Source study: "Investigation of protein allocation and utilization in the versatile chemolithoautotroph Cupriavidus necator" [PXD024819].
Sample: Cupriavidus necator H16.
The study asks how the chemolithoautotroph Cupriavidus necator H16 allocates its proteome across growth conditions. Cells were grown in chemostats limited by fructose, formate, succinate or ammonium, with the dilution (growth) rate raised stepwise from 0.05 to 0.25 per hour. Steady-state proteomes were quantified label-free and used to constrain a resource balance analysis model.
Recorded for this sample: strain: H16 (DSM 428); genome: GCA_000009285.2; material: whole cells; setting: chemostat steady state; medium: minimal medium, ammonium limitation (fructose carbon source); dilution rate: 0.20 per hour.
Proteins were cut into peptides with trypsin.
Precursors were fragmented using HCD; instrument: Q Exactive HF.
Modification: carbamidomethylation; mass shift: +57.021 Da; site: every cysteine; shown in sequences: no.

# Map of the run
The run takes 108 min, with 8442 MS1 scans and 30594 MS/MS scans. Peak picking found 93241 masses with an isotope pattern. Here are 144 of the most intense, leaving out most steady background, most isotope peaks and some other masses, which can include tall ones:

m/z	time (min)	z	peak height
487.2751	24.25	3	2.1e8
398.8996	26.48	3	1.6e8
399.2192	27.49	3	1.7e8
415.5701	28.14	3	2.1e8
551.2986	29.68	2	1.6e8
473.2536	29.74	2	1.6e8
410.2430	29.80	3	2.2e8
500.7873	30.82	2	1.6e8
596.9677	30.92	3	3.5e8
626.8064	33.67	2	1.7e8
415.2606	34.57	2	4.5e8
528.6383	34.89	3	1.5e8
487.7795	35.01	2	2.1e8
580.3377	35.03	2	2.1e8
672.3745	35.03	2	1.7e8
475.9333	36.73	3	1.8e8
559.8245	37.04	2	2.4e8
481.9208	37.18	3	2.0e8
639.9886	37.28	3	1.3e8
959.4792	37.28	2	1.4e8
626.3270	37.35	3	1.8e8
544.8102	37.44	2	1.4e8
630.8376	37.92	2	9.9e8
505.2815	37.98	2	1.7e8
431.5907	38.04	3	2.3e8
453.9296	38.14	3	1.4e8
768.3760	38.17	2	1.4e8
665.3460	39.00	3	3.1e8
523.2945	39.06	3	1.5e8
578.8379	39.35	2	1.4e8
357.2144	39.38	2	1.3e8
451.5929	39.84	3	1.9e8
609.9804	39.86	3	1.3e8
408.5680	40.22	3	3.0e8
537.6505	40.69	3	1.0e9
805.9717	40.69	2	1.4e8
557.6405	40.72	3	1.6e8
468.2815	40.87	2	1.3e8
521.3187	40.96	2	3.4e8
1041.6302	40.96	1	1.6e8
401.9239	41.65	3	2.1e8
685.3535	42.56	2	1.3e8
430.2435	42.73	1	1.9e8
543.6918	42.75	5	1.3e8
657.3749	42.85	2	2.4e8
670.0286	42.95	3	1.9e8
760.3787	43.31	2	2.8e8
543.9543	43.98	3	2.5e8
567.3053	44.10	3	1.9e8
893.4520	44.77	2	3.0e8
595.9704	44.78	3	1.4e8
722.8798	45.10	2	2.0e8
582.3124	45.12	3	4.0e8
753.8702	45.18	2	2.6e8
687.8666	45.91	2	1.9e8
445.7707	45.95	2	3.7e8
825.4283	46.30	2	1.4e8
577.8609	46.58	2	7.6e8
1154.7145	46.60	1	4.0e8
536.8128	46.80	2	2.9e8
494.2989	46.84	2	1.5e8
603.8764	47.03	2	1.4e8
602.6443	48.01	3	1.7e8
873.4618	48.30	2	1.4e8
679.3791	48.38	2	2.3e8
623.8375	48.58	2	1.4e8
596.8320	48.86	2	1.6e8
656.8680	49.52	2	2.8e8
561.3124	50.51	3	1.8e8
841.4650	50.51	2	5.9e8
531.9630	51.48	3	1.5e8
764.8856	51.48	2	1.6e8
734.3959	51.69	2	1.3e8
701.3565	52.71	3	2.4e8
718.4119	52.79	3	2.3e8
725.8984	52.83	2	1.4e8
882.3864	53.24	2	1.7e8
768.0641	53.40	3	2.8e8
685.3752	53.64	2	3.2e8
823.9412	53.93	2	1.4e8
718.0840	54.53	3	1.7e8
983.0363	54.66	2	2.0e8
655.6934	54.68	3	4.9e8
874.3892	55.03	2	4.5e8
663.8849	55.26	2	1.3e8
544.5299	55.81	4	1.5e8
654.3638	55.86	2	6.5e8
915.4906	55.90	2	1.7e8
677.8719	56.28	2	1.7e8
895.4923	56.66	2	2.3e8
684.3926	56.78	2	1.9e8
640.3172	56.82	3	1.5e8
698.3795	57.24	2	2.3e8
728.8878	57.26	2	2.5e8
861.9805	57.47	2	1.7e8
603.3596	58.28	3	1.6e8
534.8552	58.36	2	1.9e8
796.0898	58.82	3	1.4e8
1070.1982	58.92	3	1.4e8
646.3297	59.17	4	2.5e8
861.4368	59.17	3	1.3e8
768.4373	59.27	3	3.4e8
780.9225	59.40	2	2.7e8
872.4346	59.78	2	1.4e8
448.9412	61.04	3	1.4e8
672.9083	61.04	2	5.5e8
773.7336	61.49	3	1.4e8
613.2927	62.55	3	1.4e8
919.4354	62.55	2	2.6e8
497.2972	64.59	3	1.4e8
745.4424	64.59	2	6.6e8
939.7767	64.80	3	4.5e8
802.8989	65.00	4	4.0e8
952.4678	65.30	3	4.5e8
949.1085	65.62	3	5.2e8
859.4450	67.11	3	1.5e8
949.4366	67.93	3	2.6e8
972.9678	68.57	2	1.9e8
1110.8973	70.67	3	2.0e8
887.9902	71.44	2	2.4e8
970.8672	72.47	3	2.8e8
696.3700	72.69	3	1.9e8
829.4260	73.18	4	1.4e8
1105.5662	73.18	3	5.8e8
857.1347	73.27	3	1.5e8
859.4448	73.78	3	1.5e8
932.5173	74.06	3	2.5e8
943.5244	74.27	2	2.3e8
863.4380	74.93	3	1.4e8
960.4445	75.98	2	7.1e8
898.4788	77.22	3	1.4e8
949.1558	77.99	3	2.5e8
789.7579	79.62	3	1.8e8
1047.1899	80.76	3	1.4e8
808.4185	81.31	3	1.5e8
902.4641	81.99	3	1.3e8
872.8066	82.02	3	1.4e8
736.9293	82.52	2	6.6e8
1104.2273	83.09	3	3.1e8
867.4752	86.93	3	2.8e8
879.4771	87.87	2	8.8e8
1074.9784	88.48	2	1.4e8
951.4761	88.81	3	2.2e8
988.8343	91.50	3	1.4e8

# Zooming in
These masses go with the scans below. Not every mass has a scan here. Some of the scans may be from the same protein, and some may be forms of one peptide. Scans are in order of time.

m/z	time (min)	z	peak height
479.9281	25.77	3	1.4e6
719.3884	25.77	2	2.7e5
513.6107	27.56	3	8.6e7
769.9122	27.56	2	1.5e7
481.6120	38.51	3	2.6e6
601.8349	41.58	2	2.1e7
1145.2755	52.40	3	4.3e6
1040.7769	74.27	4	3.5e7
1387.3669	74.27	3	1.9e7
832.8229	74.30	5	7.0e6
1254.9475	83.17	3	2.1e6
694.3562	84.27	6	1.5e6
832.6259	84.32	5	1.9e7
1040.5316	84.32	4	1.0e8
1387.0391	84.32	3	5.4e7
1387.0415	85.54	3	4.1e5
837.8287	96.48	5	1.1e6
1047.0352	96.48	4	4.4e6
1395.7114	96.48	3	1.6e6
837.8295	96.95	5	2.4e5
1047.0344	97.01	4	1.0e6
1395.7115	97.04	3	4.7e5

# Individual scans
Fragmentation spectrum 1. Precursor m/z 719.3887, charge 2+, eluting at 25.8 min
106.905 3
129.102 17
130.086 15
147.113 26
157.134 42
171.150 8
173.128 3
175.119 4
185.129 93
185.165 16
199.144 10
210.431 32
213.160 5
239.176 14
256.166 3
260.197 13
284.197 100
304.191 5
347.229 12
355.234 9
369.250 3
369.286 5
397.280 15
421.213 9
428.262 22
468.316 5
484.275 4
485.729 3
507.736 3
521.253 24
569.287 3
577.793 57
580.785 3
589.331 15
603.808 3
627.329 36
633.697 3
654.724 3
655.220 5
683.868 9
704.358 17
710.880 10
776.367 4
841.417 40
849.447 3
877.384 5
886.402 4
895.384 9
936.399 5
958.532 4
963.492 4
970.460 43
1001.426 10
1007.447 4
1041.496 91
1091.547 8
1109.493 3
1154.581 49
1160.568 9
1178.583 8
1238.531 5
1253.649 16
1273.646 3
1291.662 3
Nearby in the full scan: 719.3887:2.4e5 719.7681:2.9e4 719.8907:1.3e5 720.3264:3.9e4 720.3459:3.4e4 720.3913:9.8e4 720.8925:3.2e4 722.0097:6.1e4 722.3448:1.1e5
Marked peaks: [(129.102, "y1-H2O"), (130.086, "y1-NH3"), (147.113, "y1"), (157.134, "a2"), (185.129, "b2"), (185.165, "int(LV-CO)"), (213.160, "int(LV)"), (260.197, "y2"), (284.197, "b3"), (347.229, "y3"), (369.286, "a4"), (397.280, "b4"), (421.213, "y7^2"), (468.316, "b5"), (485.729, "y8^2"), (521.253, "y9^2"), (577.793, "y10^2"), (580.785, "b11-H2O^2"), (589.331, "y5"), (627.329, "y11^2"), (683.868, "y12^2"), (704.358, "y6"), (710.880, "precursor-NH3^2"), (841.417, "y7"), (849.447, "b8"), (963.492, "b9"), (970.460, "y8"), (1041.496, "y9"), (1091.547, "b10"), (1154.581, "y10"), (1160.568, "b11-H2O"), (1178.583, "b11"), (1253.649, "y11"), (1273.646, "b12-H2O"), (1291.662, "b12")]
First choice: ALVIAEHDNQSIK
Estimated confidence: 99%

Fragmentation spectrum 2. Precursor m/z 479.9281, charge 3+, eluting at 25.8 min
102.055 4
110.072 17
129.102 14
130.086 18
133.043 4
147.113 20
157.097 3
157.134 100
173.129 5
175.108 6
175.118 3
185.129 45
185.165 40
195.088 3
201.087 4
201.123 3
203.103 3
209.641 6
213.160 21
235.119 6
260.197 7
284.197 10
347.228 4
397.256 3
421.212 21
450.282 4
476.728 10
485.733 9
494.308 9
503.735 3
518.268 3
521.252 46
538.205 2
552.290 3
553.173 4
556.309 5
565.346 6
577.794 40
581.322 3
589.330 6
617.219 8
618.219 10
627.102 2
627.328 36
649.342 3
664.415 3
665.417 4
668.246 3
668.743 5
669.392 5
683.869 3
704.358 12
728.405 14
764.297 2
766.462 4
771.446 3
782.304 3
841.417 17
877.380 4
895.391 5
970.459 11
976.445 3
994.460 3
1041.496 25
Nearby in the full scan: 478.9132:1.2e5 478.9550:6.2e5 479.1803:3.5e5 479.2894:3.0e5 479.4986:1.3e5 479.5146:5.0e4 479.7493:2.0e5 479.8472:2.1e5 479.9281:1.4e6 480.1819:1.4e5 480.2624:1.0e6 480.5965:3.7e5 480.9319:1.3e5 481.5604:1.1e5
The same neutral mass as scan 1, at another charge and at about the same time. Recurring here: scan 1's y7^2, y8, y8^2, y9, y9^2, y10^2, y11^2 and y12^2.
Marked peaks: [(102.055, "immonium E"), (110.072, "immonium H"), (129.102, "y1-H2O"), (130.086, "y1-NH3"), (147.113, "y1"), (157.134, "a2"), (173.129, "int(SI-CO)"), (185.129, "b2"), (185.165, "int(LV-CO)"), (201.087, "int(AE)"), (201.123, "int(SI)"), (213.160, "int(LV)"), (260.197, "y2"), (284.197, "b3"), (347.228, "y3"), (421.212, "y7^2"), (476.728, "y8-H2O^2"), (485.733, "y8^2"), (521.252, "y9^2"), (577.794, "y10^2"), (589.330, "y5"), (627.328, "y11^2"), (683.869, "y12^2"), (704.358, "y6"), (841.417, "y7"), (970.459, "y8"), (1041.496, "y9")]
First choice: ALVIAEHDNQSIK
Estimated confidence: 99%

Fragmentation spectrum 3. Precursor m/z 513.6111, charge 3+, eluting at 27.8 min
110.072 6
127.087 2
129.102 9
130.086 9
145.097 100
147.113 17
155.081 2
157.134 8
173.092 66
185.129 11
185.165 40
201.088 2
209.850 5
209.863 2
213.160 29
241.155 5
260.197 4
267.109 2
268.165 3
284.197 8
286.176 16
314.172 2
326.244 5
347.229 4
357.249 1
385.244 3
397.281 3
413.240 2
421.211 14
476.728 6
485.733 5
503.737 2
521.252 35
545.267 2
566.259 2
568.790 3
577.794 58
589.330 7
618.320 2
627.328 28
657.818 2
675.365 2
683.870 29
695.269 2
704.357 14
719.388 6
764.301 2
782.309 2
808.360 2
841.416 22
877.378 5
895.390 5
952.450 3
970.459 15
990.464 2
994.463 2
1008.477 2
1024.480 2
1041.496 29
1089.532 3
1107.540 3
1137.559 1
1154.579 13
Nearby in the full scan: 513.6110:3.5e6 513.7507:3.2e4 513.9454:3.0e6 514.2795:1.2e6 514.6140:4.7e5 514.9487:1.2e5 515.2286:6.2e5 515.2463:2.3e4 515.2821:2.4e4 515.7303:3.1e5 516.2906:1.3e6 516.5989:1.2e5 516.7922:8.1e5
Against scan 1, this peptide measures about 101.05 Da heavier. The peaks in common include that scan's y8, y8^2, y9, y9^2, y10, y10^2, y11^2 and y12^2. Shifted by that mass: that scan's b2 to 286.176 (b3 here), b3 to 385.244 (b4 here).
Marked peaks: [(110.072, "immonium H"), (129.102, "y1-H2O"), (130.086, "y1-NH3"), (145.097, "a2"), (147.113, "y1"), (155.081, "b2-H2O"), (157.134, "int(AL-CO)"), (173.092, "b2"), (185.129, "int(AL)"), (185.165, "int(LV-CO)"), (201.088, "int(AE)"), (213.160, "int(LV)"), (260.197, "y2"), (267.109, "int(EH)"), (268.165, "b3-H2O"), (284.197, "int(ALV)"), (286.176, "b3"), (314.172, "int(IAE)"), (326.244, "int(LVI)"), (347.229, "y3"), (357.249, "a4"), (385.244, "b4"), (397.281, "int(ALVI)"), (413.240, "int(VIAE)"), (421.211, "y7^2"), (476.728, "y8-H2O^2"), (485.733, "y8^2"), (521.252, "y9^2"), (568.790, "y10-H2O^2"), (577.794, "y10^2"), (589.330, "y5"), (618.320, "y11-H2O^2"), (627.328, "y11^2"), (683.870, "y12^2"), (704.357, "y6"), (719.388, "y13^2"), (841.416, "y7"), (952.450, "y8-H2O"), (970.459, "y8"), (1041.496, "y9"), (1137.559, "y10-NH3"), (1154.579, "y10")]
First choice: TALVIAEHDNQSIK
Estimated confidence: 99%

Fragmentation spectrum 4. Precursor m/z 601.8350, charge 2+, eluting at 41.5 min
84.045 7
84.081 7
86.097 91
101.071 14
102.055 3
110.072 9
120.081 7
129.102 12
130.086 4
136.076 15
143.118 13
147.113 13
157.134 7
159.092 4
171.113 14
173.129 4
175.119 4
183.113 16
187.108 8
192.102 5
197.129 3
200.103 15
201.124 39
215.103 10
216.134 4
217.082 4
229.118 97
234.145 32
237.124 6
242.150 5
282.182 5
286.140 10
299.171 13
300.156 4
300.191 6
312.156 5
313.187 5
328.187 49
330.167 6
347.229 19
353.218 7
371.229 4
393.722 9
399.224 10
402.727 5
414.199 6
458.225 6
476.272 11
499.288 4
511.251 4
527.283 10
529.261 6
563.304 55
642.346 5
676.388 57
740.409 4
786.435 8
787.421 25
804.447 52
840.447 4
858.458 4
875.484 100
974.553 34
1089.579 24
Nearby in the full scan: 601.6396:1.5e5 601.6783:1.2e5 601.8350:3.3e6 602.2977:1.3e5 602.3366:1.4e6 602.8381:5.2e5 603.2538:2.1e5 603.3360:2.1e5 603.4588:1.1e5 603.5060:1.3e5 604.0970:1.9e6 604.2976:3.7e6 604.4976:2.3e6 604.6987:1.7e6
Marked peaks: [(84.045, "immonium E-H2O"), (84.081, "immonium K-NH3"), (86.097, "immonium L/I"), (101.071, "immonium Q"), (102.055, "immonium E"), (129.102, "y1-H2O"), (130.086, "y1-NH3"), (143.118, "int(VA-CO)"), (147.113, "y1"), (171.113, "int(VA)"), (187.108, "int(DV-CO)"), (200.103, "int(AQ)"), (201.124, "a2"), (215.103, "int(DV)"), (216.134, "y2-H2O"), (217.082, "int(SE)"), (229.118, "b2"), (234.145, "y2"), (242.150, "int(QI)"), (286.140, "int(DVA)"), (299.171, "int(VAQ)"), (300.191, "a3"), (312.156, "int(ISE-H2O)"), (313.187, "int(AQI)"), (328.187, "b3"), (330.167, "int(ISE)"), (347.229, "y3"), (371.229, "a4"), (393.722, "y7-H2O^2"), (399.224, "b4"), (402.727, "y7^2"), (414.199, "int(DVAQ)"), (458.225, "int(QISE)"), (476.272, "y4"), (499.288, "a5"), (527.283, "b5"), (563.304, "y5"), (676.388, "y6"), (786.435, "y7-H2O"), (787.421, "y7-NH3"), (804.447, "y7"), (858.458, "y8-NH3"), (875.484, "y8"), (974.553, "y9"), (1089.579, "y10")]
First choice: LDVAQISEISK
Estimated confidence: 99%

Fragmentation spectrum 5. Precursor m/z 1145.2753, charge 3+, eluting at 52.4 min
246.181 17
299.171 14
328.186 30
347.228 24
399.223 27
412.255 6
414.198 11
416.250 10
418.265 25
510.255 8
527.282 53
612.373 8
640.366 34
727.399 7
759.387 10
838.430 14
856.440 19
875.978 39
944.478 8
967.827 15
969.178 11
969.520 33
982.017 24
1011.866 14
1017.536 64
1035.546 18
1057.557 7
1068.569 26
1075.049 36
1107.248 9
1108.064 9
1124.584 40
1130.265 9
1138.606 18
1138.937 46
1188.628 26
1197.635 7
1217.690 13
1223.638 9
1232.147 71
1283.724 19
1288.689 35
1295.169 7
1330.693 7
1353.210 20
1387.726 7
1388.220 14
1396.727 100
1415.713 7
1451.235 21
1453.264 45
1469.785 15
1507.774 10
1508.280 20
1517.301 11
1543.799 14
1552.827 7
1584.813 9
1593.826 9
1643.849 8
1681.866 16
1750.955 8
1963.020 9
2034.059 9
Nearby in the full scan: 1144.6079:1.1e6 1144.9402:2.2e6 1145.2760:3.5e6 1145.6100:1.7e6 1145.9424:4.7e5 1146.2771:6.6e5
Marked peaks: [(246.181, "y2"), (299.171, "int(VAQ)"), (328.186, "b3"), (347.228, "y3"), (399.223, "b4"), (412.255, "int(VAQI)"), (414.198, "int(DVAQ)"), (418.265, "y4"), (510.255, "b5-NH3"), (527.282, "b5"), (612.373, "a6"), (640.366, "b6"), (727.399, "b7"), (838.430, "b8-H2O"), (856.440, "b8"), (875.978, "y16^2"), (969.520, "b9"), (982.017, "y18^2"), (1017.536, "y19^2"), (1035.546, "y29^3"), (1068.569, "y30^3"), (1075.049, "y20^2"), (1108.064, "b20^2"), (1124.584, "y21^2"), (1138.606, "precursor-H2O^3"), (1138.937, "precursor-NH3^3"), (1188.628, "y22^2"), (1217.690, "y12"), (1223.638, "y23-NH3^2"), (1232.147, "y23^2"), (1283.724, "b12"), (1288.689, "y24^2"), (1353.210, "y25^2"), (1387.726, "y26-H2O^2"), (1388.220, "y26-NH3^2"), (1396.727, "y26^2"), (1415.713, "b26^2"), (1451.235, "b27^2"), (1453.264, "y27^2"), (1469.785, "b14"), (1507.774, "b28^2"), (1508.280, "y28-H2O^2"), (1517.301, "y28^2"), (1543.799, "y29-H2O^2"), (1552.827, "y29^2"), (1584.813, "b30-H2O^2"), (1593.826, "b30^2"), (1681.866, "b16"), (1750.955, "y16"), (1963.020, "y18"), (2034.059, "y19")]
First choice: LDVAQISEISKVDAPDTFERPIYAGNAIATVK isolated at M+2
Estimated confidence: 99%

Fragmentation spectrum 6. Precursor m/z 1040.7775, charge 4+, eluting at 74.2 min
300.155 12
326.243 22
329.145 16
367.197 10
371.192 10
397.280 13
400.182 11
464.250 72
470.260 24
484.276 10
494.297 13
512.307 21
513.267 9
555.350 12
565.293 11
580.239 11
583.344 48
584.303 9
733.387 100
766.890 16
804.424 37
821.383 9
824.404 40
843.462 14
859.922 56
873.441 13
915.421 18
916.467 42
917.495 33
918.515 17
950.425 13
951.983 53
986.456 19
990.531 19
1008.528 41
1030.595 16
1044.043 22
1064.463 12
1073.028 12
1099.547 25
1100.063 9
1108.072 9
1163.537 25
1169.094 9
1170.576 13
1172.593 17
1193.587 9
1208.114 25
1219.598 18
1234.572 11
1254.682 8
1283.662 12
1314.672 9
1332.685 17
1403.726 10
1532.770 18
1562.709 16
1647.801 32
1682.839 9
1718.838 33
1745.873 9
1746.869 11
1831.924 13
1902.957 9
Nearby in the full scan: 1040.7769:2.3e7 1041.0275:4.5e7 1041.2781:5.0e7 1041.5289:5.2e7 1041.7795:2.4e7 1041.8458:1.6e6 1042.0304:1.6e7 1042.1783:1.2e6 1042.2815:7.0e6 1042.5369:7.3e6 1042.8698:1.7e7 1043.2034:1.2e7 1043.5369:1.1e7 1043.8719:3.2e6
Marked peaks: [(300.155, "int(LAD)"), (326.243, "b3"), (329.145, "int(AEQ)"), (367.197, "y3"), (371.192, "int(LADA)"), (397.280, "b4"), (400.182, "int(AEQA)"), (464.250, "y4"), (494.297, "b5-H2O"), (512.307, "b5"), (555.350, "a6"), (565.293, "y5"), (580.239, "int(PYFGD)"), (583.344, "b6"), (733.387, "y7"), (766.890, "y14^2"), (804.424, "y8"), (824.404, "y15^2"), (843.462, "b8"), (859.922, "y16^2"), (916.467, "y17^2"), (951.983, "y18^2"), (990.531, "b9"), (1008.528, "y19^2"), (1030.595, "y10"), (1044.043, "y20^2"), (1108.072, "y21^2"), (1172.593, "y22^2"), (1208.114, "y23^2"), (1219.598, "b12"), (1254.682, "y12"), (1314.672, "y25^2"), (1332.685, "b13"), (1403.726, "b14"), (1532.770, "b15"), (1647.801, "y15"), (1718.838, "y16"), (1745.873, "b17"), (1746.869, "b17+i"), (1831.924, "y17"), (1902.957, "y18")]
First choice: VLLADAPYFGDGLAENVAEQALAIAN(+0.98)DYSHILAPATPYGK
Estimated confidence: 99%

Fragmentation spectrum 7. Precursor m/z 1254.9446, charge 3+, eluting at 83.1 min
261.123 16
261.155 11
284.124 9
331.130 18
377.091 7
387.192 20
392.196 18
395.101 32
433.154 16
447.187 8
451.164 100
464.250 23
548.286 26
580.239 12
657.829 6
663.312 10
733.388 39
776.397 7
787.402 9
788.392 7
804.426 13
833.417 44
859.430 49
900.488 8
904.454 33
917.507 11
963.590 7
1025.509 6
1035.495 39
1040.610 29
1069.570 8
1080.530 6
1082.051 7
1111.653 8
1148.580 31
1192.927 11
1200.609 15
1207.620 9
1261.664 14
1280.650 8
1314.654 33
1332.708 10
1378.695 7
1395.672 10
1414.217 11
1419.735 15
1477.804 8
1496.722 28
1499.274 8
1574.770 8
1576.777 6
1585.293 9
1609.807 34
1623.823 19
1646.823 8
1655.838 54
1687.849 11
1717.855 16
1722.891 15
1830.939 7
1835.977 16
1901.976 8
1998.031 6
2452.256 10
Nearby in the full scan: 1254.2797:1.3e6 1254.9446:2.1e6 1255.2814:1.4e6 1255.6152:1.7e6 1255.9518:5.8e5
Compared with scan 6, the neutral mass is about 397.27 Da lighter. The peaks in common include that scan's y4, y7 and y8.
Marked peaks: [(284.124, "b3"), (447.187, "b4"), (464.250, "y4"), (580.239, "int(PYFGD)"), (733.388, "y7"), (787.402, "y8-NH3"), (804.426, "y8"), (859.430, "y16^2"), (900.488, "y9-NH3"), (917.507, "y9"), (1192.927, "y34^3"), (1207.620, "y23^2"), (1378.695, "y26^2"), (1414.217, "y27^2"), (1499.274, "y29^2"), (1576.777, "y31-NH3^2"), (1585.293, "y31^2"), (1646.823, "y15"), (1717.855, "y16"), (1830.939, "y17"), (1901.976, "y18"), (1998.031, "y19-NH3")]
First choice: DAPYFGDGLAENVAEQALAIANDYSHILAPATPYGK
Estimated confidence: 90%

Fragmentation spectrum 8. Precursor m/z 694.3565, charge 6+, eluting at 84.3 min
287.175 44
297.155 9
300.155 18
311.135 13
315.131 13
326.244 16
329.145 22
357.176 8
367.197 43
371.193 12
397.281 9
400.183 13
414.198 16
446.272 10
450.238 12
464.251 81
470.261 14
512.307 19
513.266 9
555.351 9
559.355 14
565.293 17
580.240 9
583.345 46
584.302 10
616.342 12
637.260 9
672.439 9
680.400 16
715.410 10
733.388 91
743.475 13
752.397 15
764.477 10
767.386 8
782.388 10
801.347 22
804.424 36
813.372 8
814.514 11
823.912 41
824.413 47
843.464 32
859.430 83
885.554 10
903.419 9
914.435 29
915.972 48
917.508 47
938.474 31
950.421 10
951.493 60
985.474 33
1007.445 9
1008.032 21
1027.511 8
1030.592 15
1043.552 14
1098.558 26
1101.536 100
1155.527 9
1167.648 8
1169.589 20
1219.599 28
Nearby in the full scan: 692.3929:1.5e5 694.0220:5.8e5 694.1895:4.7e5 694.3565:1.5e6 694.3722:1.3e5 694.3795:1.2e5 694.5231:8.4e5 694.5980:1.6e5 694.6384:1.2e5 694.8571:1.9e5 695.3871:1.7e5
Marked peaks: [(300.155, "int(LAD)"), (311.135, "int(AEQ-H2O)"), (315.131, "int(AEN)"), (326.244, "b3"), (329.145, "int(AEQ)"), (357.176, "int(DGLA)"), (367.197, "y3"), (371.193, "int(LADA)"), (397.281, "b4"), (400.183, "int(AEQA)"), (414.198, "int(AENV)"), (464.251, "y4"), (512.307, "b5"), (555.351, "a6"), (565.293, "y5"), (580.240, "int(PYFGD)"), (583.345, "b6"), (637.260, "int(PYFGDG)"), (680.400, "b7"), (733.388, "y7"), (804.424, "y8"), (823.912, "y15^2"), (824.413, "y15^2+i"), (843.464, "b8"), (859.430, "y16^2"), (915.972, "y17^2"), (917.508, "y9"), (951.493, "y18^2"), (1008.032, "y19^2"), (1030.592, "y10"), (1043.552, "y20^2"), (1167.648, "y11"), (1219.599, "b12")]
First choice: VLLADAPYFGDGLAENVAEQALAIANDYSHILAPATPYGK isolated at M+2
Estimated confidence: 90%

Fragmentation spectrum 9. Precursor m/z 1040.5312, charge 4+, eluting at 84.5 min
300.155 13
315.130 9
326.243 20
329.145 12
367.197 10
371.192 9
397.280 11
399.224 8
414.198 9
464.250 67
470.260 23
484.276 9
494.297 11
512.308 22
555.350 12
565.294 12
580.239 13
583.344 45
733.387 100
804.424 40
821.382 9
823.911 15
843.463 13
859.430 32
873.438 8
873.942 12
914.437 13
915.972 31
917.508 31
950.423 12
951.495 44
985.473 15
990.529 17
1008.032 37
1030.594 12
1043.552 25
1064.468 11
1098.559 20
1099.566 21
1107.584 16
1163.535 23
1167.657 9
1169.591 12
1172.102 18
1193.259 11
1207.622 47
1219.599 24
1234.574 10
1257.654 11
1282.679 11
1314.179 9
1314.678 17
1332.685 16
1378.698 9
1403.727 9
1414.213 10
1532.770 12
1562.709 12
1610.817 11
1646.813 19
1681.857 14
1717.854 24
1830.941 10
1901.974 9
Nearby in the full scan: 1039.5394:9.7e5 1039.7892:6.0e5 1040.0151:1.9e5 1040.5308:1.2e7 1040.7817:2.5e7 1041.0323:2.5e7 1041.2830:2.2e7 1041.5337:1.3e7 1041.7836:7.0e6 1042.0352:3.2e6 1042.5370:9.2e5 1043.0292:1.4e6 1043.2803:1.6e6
Relative to scan 6, the neutral mass is about 0.99 Da lighter. The peaks in common include that scan's b14, b15, y3, y4, y5, y7, y8 and y10. Shifted by that mass, divided by the ion's charge: that scan's y15^2 to 823.911, y16 to 1717.854, y16^2 to 859.430, y17 to 1830.941, y17^2 to 915.972.
Marked peaks: [(300.155, "int(LAD)"), (315.130, "int(AEN)"), (326.243, "b3"), (329.145, "int(AEQ)"), (367.197, "y3"), (371.192, "int(LADA)"), (397.280, "b4"), (414.198, "int(AENV)"), (464.250, "y4"), (494.297, "b5-H2O"), (512.308, "b5"), (555.350, "a6"), (565.294, "y5"), (580.239, "int(PYFGD)"), (583.344, "b6"), (733.387, "y7"), (804.424, "y8"), (823.911, "y15^2"), (843.463, "b8"), (859.430, "y16^2"), (915.972, "y17^2"), (917.508, "y9"), (951.495, "y18^2"), (990.529, "b9"), (1008.032, "y19^2"), (1030.594, "y10"), (1043.552, "y20^2"), (1107.584, "y21^2"), (1167.657, "y11"), (1172.102, "y22^2"), (1207.622, "y23^2"), (1219.599, "b12"), (1314.179, "y25^2"), (1314.678, "b13-H2O"), (1332.685, "b13"), (1378.698, "y26^2"), (1403.727, "b14"), (1414.213, "y27^2"), (1532.770, "b15"), (1646.813, "b16"), (1717.854, "y16"), (1830.941, "y17"), (1901.974, "y18")]
First choice: VLLADAPYFGDGLAENVAEQALAIANDYSHILAPATPYGK
Estimated confidence: 99%

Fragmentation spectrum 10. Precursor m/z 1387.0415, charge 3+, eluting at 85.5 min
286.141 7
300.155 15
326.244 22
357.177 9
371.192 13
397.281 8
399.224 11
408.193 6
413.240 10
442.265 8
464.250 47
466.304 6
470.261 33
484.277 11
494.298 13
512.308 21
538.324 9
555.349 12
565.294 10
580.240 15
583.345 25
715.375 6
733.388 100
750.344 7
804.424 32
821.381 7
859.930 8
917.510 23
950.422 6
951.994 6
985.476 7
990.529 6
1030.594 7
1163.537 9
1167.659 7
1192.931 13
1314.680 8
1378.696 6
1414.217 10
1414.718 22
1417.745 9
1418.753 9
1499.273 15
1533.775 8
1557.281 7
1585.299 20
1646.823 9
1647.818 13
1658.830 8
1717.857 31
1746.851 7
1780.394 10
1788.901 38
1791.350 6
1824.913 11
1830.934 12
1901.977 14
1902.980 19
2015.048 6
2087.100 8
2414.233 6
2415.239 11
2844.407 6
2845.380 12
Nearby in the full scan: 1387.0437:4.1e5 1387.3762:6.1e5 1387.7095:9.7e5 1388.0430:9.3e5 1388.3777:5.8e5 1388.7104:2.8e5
Same neutral mass as scan 9, in a different charge state. Recurring here: that scan's y9, y10, y11, y16, y17, y18, y26^2 and y27^2.
Marked peaks: [(286.141, "int(DGL)"), (300.155, "int(LAD)"), (326.244, "b3"), (357.177, "int(DGLA)"), (371.192, "int(LADA)"), (397.281, "b4"), (408.193, "int(PYF)"), (413.240, "int(LLAD)"), (464.250, "y4"), (494.298, "b5-H2O"), (512.308, "b5"), (555.349, "a6"), (565.294, "y5"), (580.240, "int(PYFGD)"), (583.345, "b6"), (715.375, "y7-H2O"), (733.388, "y7"), (804.424, "y8"), (917.510, "y9"), (990.529, "b9"), (1030.594, "y10"), (1167.659, "y11"), (1314.680, "b13-H2O"), (1378.696, "y26^2"), (1414.217, "y27^2"), (1414.718, "y27^2+i"), (1417.745, "y13"), (1418.753, "y13+i"), (1499.273, "y29^2"), (1585.299, "y31^2"), (1658.830, "y32^2"), (1717.857, "y16"), (1788.901, "y34^2"), (1830.934, "y17"), (1901.977, "y18"), (1902.980, "y18+i"), (2015.048, "y19"), (2414.233, "y23"), (2415.239, "y23+i")]
First choice: VLLADAPYFGDGLAENVAEQALAIANDYSHILAPATPYGK
Estimated confidence: 99%

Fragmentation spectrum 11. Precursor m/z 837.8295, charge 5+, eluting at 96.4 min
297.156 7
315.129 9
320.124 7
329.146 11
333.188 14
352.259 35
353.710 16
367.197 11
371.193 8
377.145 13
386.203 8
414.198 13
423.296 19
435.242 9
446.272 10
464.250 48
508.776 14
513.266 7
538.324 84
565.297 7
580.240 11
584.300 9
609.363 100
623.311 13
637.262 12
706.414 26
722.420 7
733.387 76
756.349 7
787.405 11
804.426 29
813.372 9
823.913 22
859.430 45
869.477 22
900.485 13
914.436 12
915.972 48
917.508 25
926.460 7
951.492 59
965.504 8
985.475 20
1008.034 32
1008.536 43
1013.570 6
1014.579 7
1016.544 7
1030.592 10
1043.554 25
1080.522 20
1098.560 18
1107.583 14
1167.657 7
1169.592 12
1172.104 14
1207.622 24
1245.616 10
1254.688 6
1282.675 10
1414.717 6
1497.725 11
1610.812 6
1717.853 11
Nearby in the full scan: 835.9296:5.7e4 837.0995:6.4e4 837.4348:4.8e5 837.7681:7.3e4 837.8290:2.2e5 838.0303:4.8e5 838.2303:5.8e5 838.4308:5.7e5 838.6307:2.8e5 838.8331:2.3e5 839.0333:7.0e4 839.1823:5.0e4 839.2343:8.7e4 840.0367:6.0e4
Relative to scan 10, this peptide measures about 26.01 Da heavier. The peaks in common include that scan's y4, y5, y7, y8, y9, y10, y11 and y16. Shifted by that mass: that scan's b3 to 352.259, b4 to 423.296, b5 to 538.324, b6 to 609.363, b9 to 1016.544.
Marked peaks: [(315.129, "int(AEN)"), (320.124, "int(FGD)"), (329.146, "int(AEQ)"), (352.259, "b3"), (367.197, "y3"), (371.193, "int(LADA)"), (377.145, "int(FGDG)"), (414.198, "int(AENV)"), (423.296, "b4"), (464.250, "y4"), (538.324, "b5"), (565.297, "y5"), (580.240, "int(PYFGD)"), (609.363, "b6"), (637.262, "int(PYFGDG)"), (706.414, "b7"), (733.387, "y7"), (787.405, "y8-NH3"), (804.426, "y8"), (823.913, "y15^2"), (859.430, "y16^2"), (869.477, "b8"), (900.485, "y9-NH3"), (915.972, "y17^2"), (917.508, "y9"), (951.492, "y18^2"), (1008.034, "y19^2"), (1008.536, "y19^2+i"), (1013.570, "y10-NH3"), (1014.579, "y10-NH3+i"), (1016.544, "b9"), (1030.592, "y10"), (1043.554, "y20^2"), (1107.583, "y21^2"), (1167.657, "y11"), (1172.104, "y22^2"), (1207.622, "y23^2"), (1245.616, "b12"), (1254.688, "y12"), (1717.853, "y16")]
First choice: (+26.02)-VLLADAPYFGDGLAENVAEQALAIANDYSHILAPATPYGK
Estimated confidence: 90%

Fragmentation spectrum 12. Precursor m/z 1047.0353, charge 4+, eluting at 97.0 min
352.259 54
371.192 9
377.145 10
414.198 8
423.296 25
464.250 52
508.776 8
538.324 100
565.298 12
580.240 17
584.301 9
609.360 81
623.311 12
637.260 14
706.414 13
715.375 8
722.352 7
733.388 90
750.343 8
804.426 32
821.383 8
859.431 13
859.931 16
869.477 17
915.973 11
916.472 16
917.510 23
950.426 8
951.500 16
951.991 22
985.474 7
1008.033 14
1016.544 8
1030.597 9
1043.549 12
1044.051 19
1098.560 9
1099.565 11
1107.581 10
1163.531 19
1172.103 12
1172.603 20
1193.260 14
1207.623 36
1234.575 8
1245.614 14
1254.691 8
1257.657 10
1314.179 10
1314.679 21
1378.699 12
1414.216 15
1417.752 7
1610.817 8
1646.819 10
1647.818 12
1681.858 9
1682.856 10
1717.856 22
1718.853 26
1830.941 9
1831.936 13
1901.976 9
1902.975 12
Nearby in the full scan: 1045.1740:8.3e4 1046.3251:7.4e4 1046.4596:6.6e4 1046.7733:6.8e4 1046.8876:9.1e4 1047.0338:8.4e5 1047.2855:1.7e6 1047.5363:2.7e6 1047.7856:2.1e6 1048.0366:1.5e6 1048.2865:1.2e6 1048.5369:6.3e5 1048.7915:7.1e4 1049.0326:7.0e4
The same neutral mass as scan 11, at another charge. The peaks in common include scan 11's y16^2, y17^2, y18^2, y19^2, y20^2, y21^2, y22^2 and y23^2.
Marked peaks: [(352.259, "b3"), (371.192, "int(LADA)"), (377.145, "int(FGDG)"), (414.198, "int(AENV)"), (423.296, "b4"), (464.250, "y4"), (538.324, "b5"), (565.298, "y5"), (580.240, "int(PYFGD)"), (609.360, "b6"), (637.260, "int(PYFGDG)"), (706.414, "b7"), (715.375, "y7-H2O"), (733.388, "y7"), (804.426, "y8"), (859.431, "y16^2"), (859.931, "y16^2+i"), (869.477, "b8"), (915.973, "y17^2"), (916.472, "y17^2+i"), (917.510, "y9"), (951.500, "y18^2"), (1008.033, "y19^2"), (1016.544, "b9"), (1030.597, "y10"), (1043.549, "y20^2"), (1044.051, "y20^2+i"), (1107.581, "y21^2"), (1172.103, "y22^2"), (1172.603, "y22^2+i"), (1207.623, "y23^2"), (1245.614, "b12"), (1254.691, "y12"), (1314.179, "y25^2"), (1314.679, "y25^2+i"), (1378.699, "y26^2"), (1414.216, "y27^2"), (1417.752, "y13"), (1646.819, "y15"), (1647.818, "y15+i"), (1682.856, "b32-NH3^2"), (1717.856, "y16"), (1718.853, "y16+i"), (1830.941, "y17"), (1831.936, "y17+i"), (1901.976, "y18"), (1902.975, "y18+i")]
First choice: (+26.02)-VLLADAPYFGDGLAENVAEQALAIANDYSHILAPATPYGK
Estimated confidence: 90%

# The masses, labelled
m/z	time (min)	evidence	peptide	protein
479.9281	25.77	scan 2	ALVIAEHDNQSIK	fixB
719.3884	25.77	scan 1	ALVIAEHDNQSIK	fixB
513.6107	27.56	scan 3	TALVIAEHDNQSIK	fixB
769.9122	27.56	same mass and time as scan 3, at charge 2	TALVIAEHDNQSIK	fixB
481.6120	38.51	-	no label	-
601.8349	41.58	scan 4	LDVAQISEISK	fixB
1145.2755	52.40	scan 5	LDVAQISEISKVDAPDTFERPIYAGNAIATVK isolated at M+2	fixB
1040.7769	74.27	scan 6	VLLADAPYFGDGLAENVAEQALAIAN(+0.98)DYSHILAPATPYGK	fixB
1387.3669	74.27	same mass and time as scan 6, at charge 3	VLLADAPYFGDGLAENVAEQALAIAN(+0.98)DYSHILAPATPYGK	fixB
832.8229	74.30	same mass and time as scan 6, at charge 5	VLLADAPYFGDGLAENVAEQALAIAN(+0.98)DYSHILAPATPYGK	fixB
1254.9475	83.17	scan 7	DAPYFGDGLAENVAEQALAIANDYSHILAPATPYGK	fixB
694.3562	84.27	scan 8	VLLADAPYFGDGLAENVAEQALAIANDYSHILAPATPYGK isolated at M+2	fixB
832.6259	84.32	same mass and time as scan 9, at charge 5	VLLADAPYFGDGLAENVAEQALAIANDYSHILAPATPYGK	fixB
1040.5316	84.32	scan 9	VLLADAPYFGDGLAENVAEQALAIANDYSHILAPATPYGK	fixB
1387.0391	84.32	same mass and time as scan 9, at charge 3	VLLADAPYFGDGLAENVAEQALAIANDYSHILAPATPYGK	fixB
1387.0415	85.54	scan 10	VLLADAPYFGDGLAENVAEQALAIANDYSHILAPATPYGK	fixB
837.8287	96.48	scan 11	(+26.02)-VLLADAPYFGDGLAENVAEQALAIANDYSHILAPATPYGK	fixB
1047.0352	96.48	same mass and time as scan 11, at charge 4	(+26.02)-VLLADAPYFGDGLAENVAEQALAIANDYSHILAPATPYGK	fixB
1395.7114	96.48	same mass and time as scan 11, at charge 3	(+26.02)-VLLADAPYFGDGLAENVAEQALAIANDYSHILAPATPYGK	fixB
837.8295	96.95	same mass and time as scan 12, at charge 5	(+26.02)-VLLADAPYFGDGLAENVAEQALAIANDYSHILAPATPYGK	fixB
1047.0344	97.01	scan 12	(+26.02)-VLLADAPYFGDGLAENVAEQALAIANDYSHILAPATPYGK	fixB
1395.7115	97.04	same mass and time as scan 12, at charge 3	(+26.02)-VLLADAPYFGDGLAENVAEQALAIANDYSHILAPATPYGK	fixB

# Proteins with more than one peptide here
- Scans 1, 2, 3, 4, 5, 6, 7, 8, 9, 10, 11 and 12: 6 peptides of Electron transfer flavoprotein subunit alpha (fixB, Q0KDF9). These scans cover residues 2-15, 57-96 and 106-137 of its 311 residues.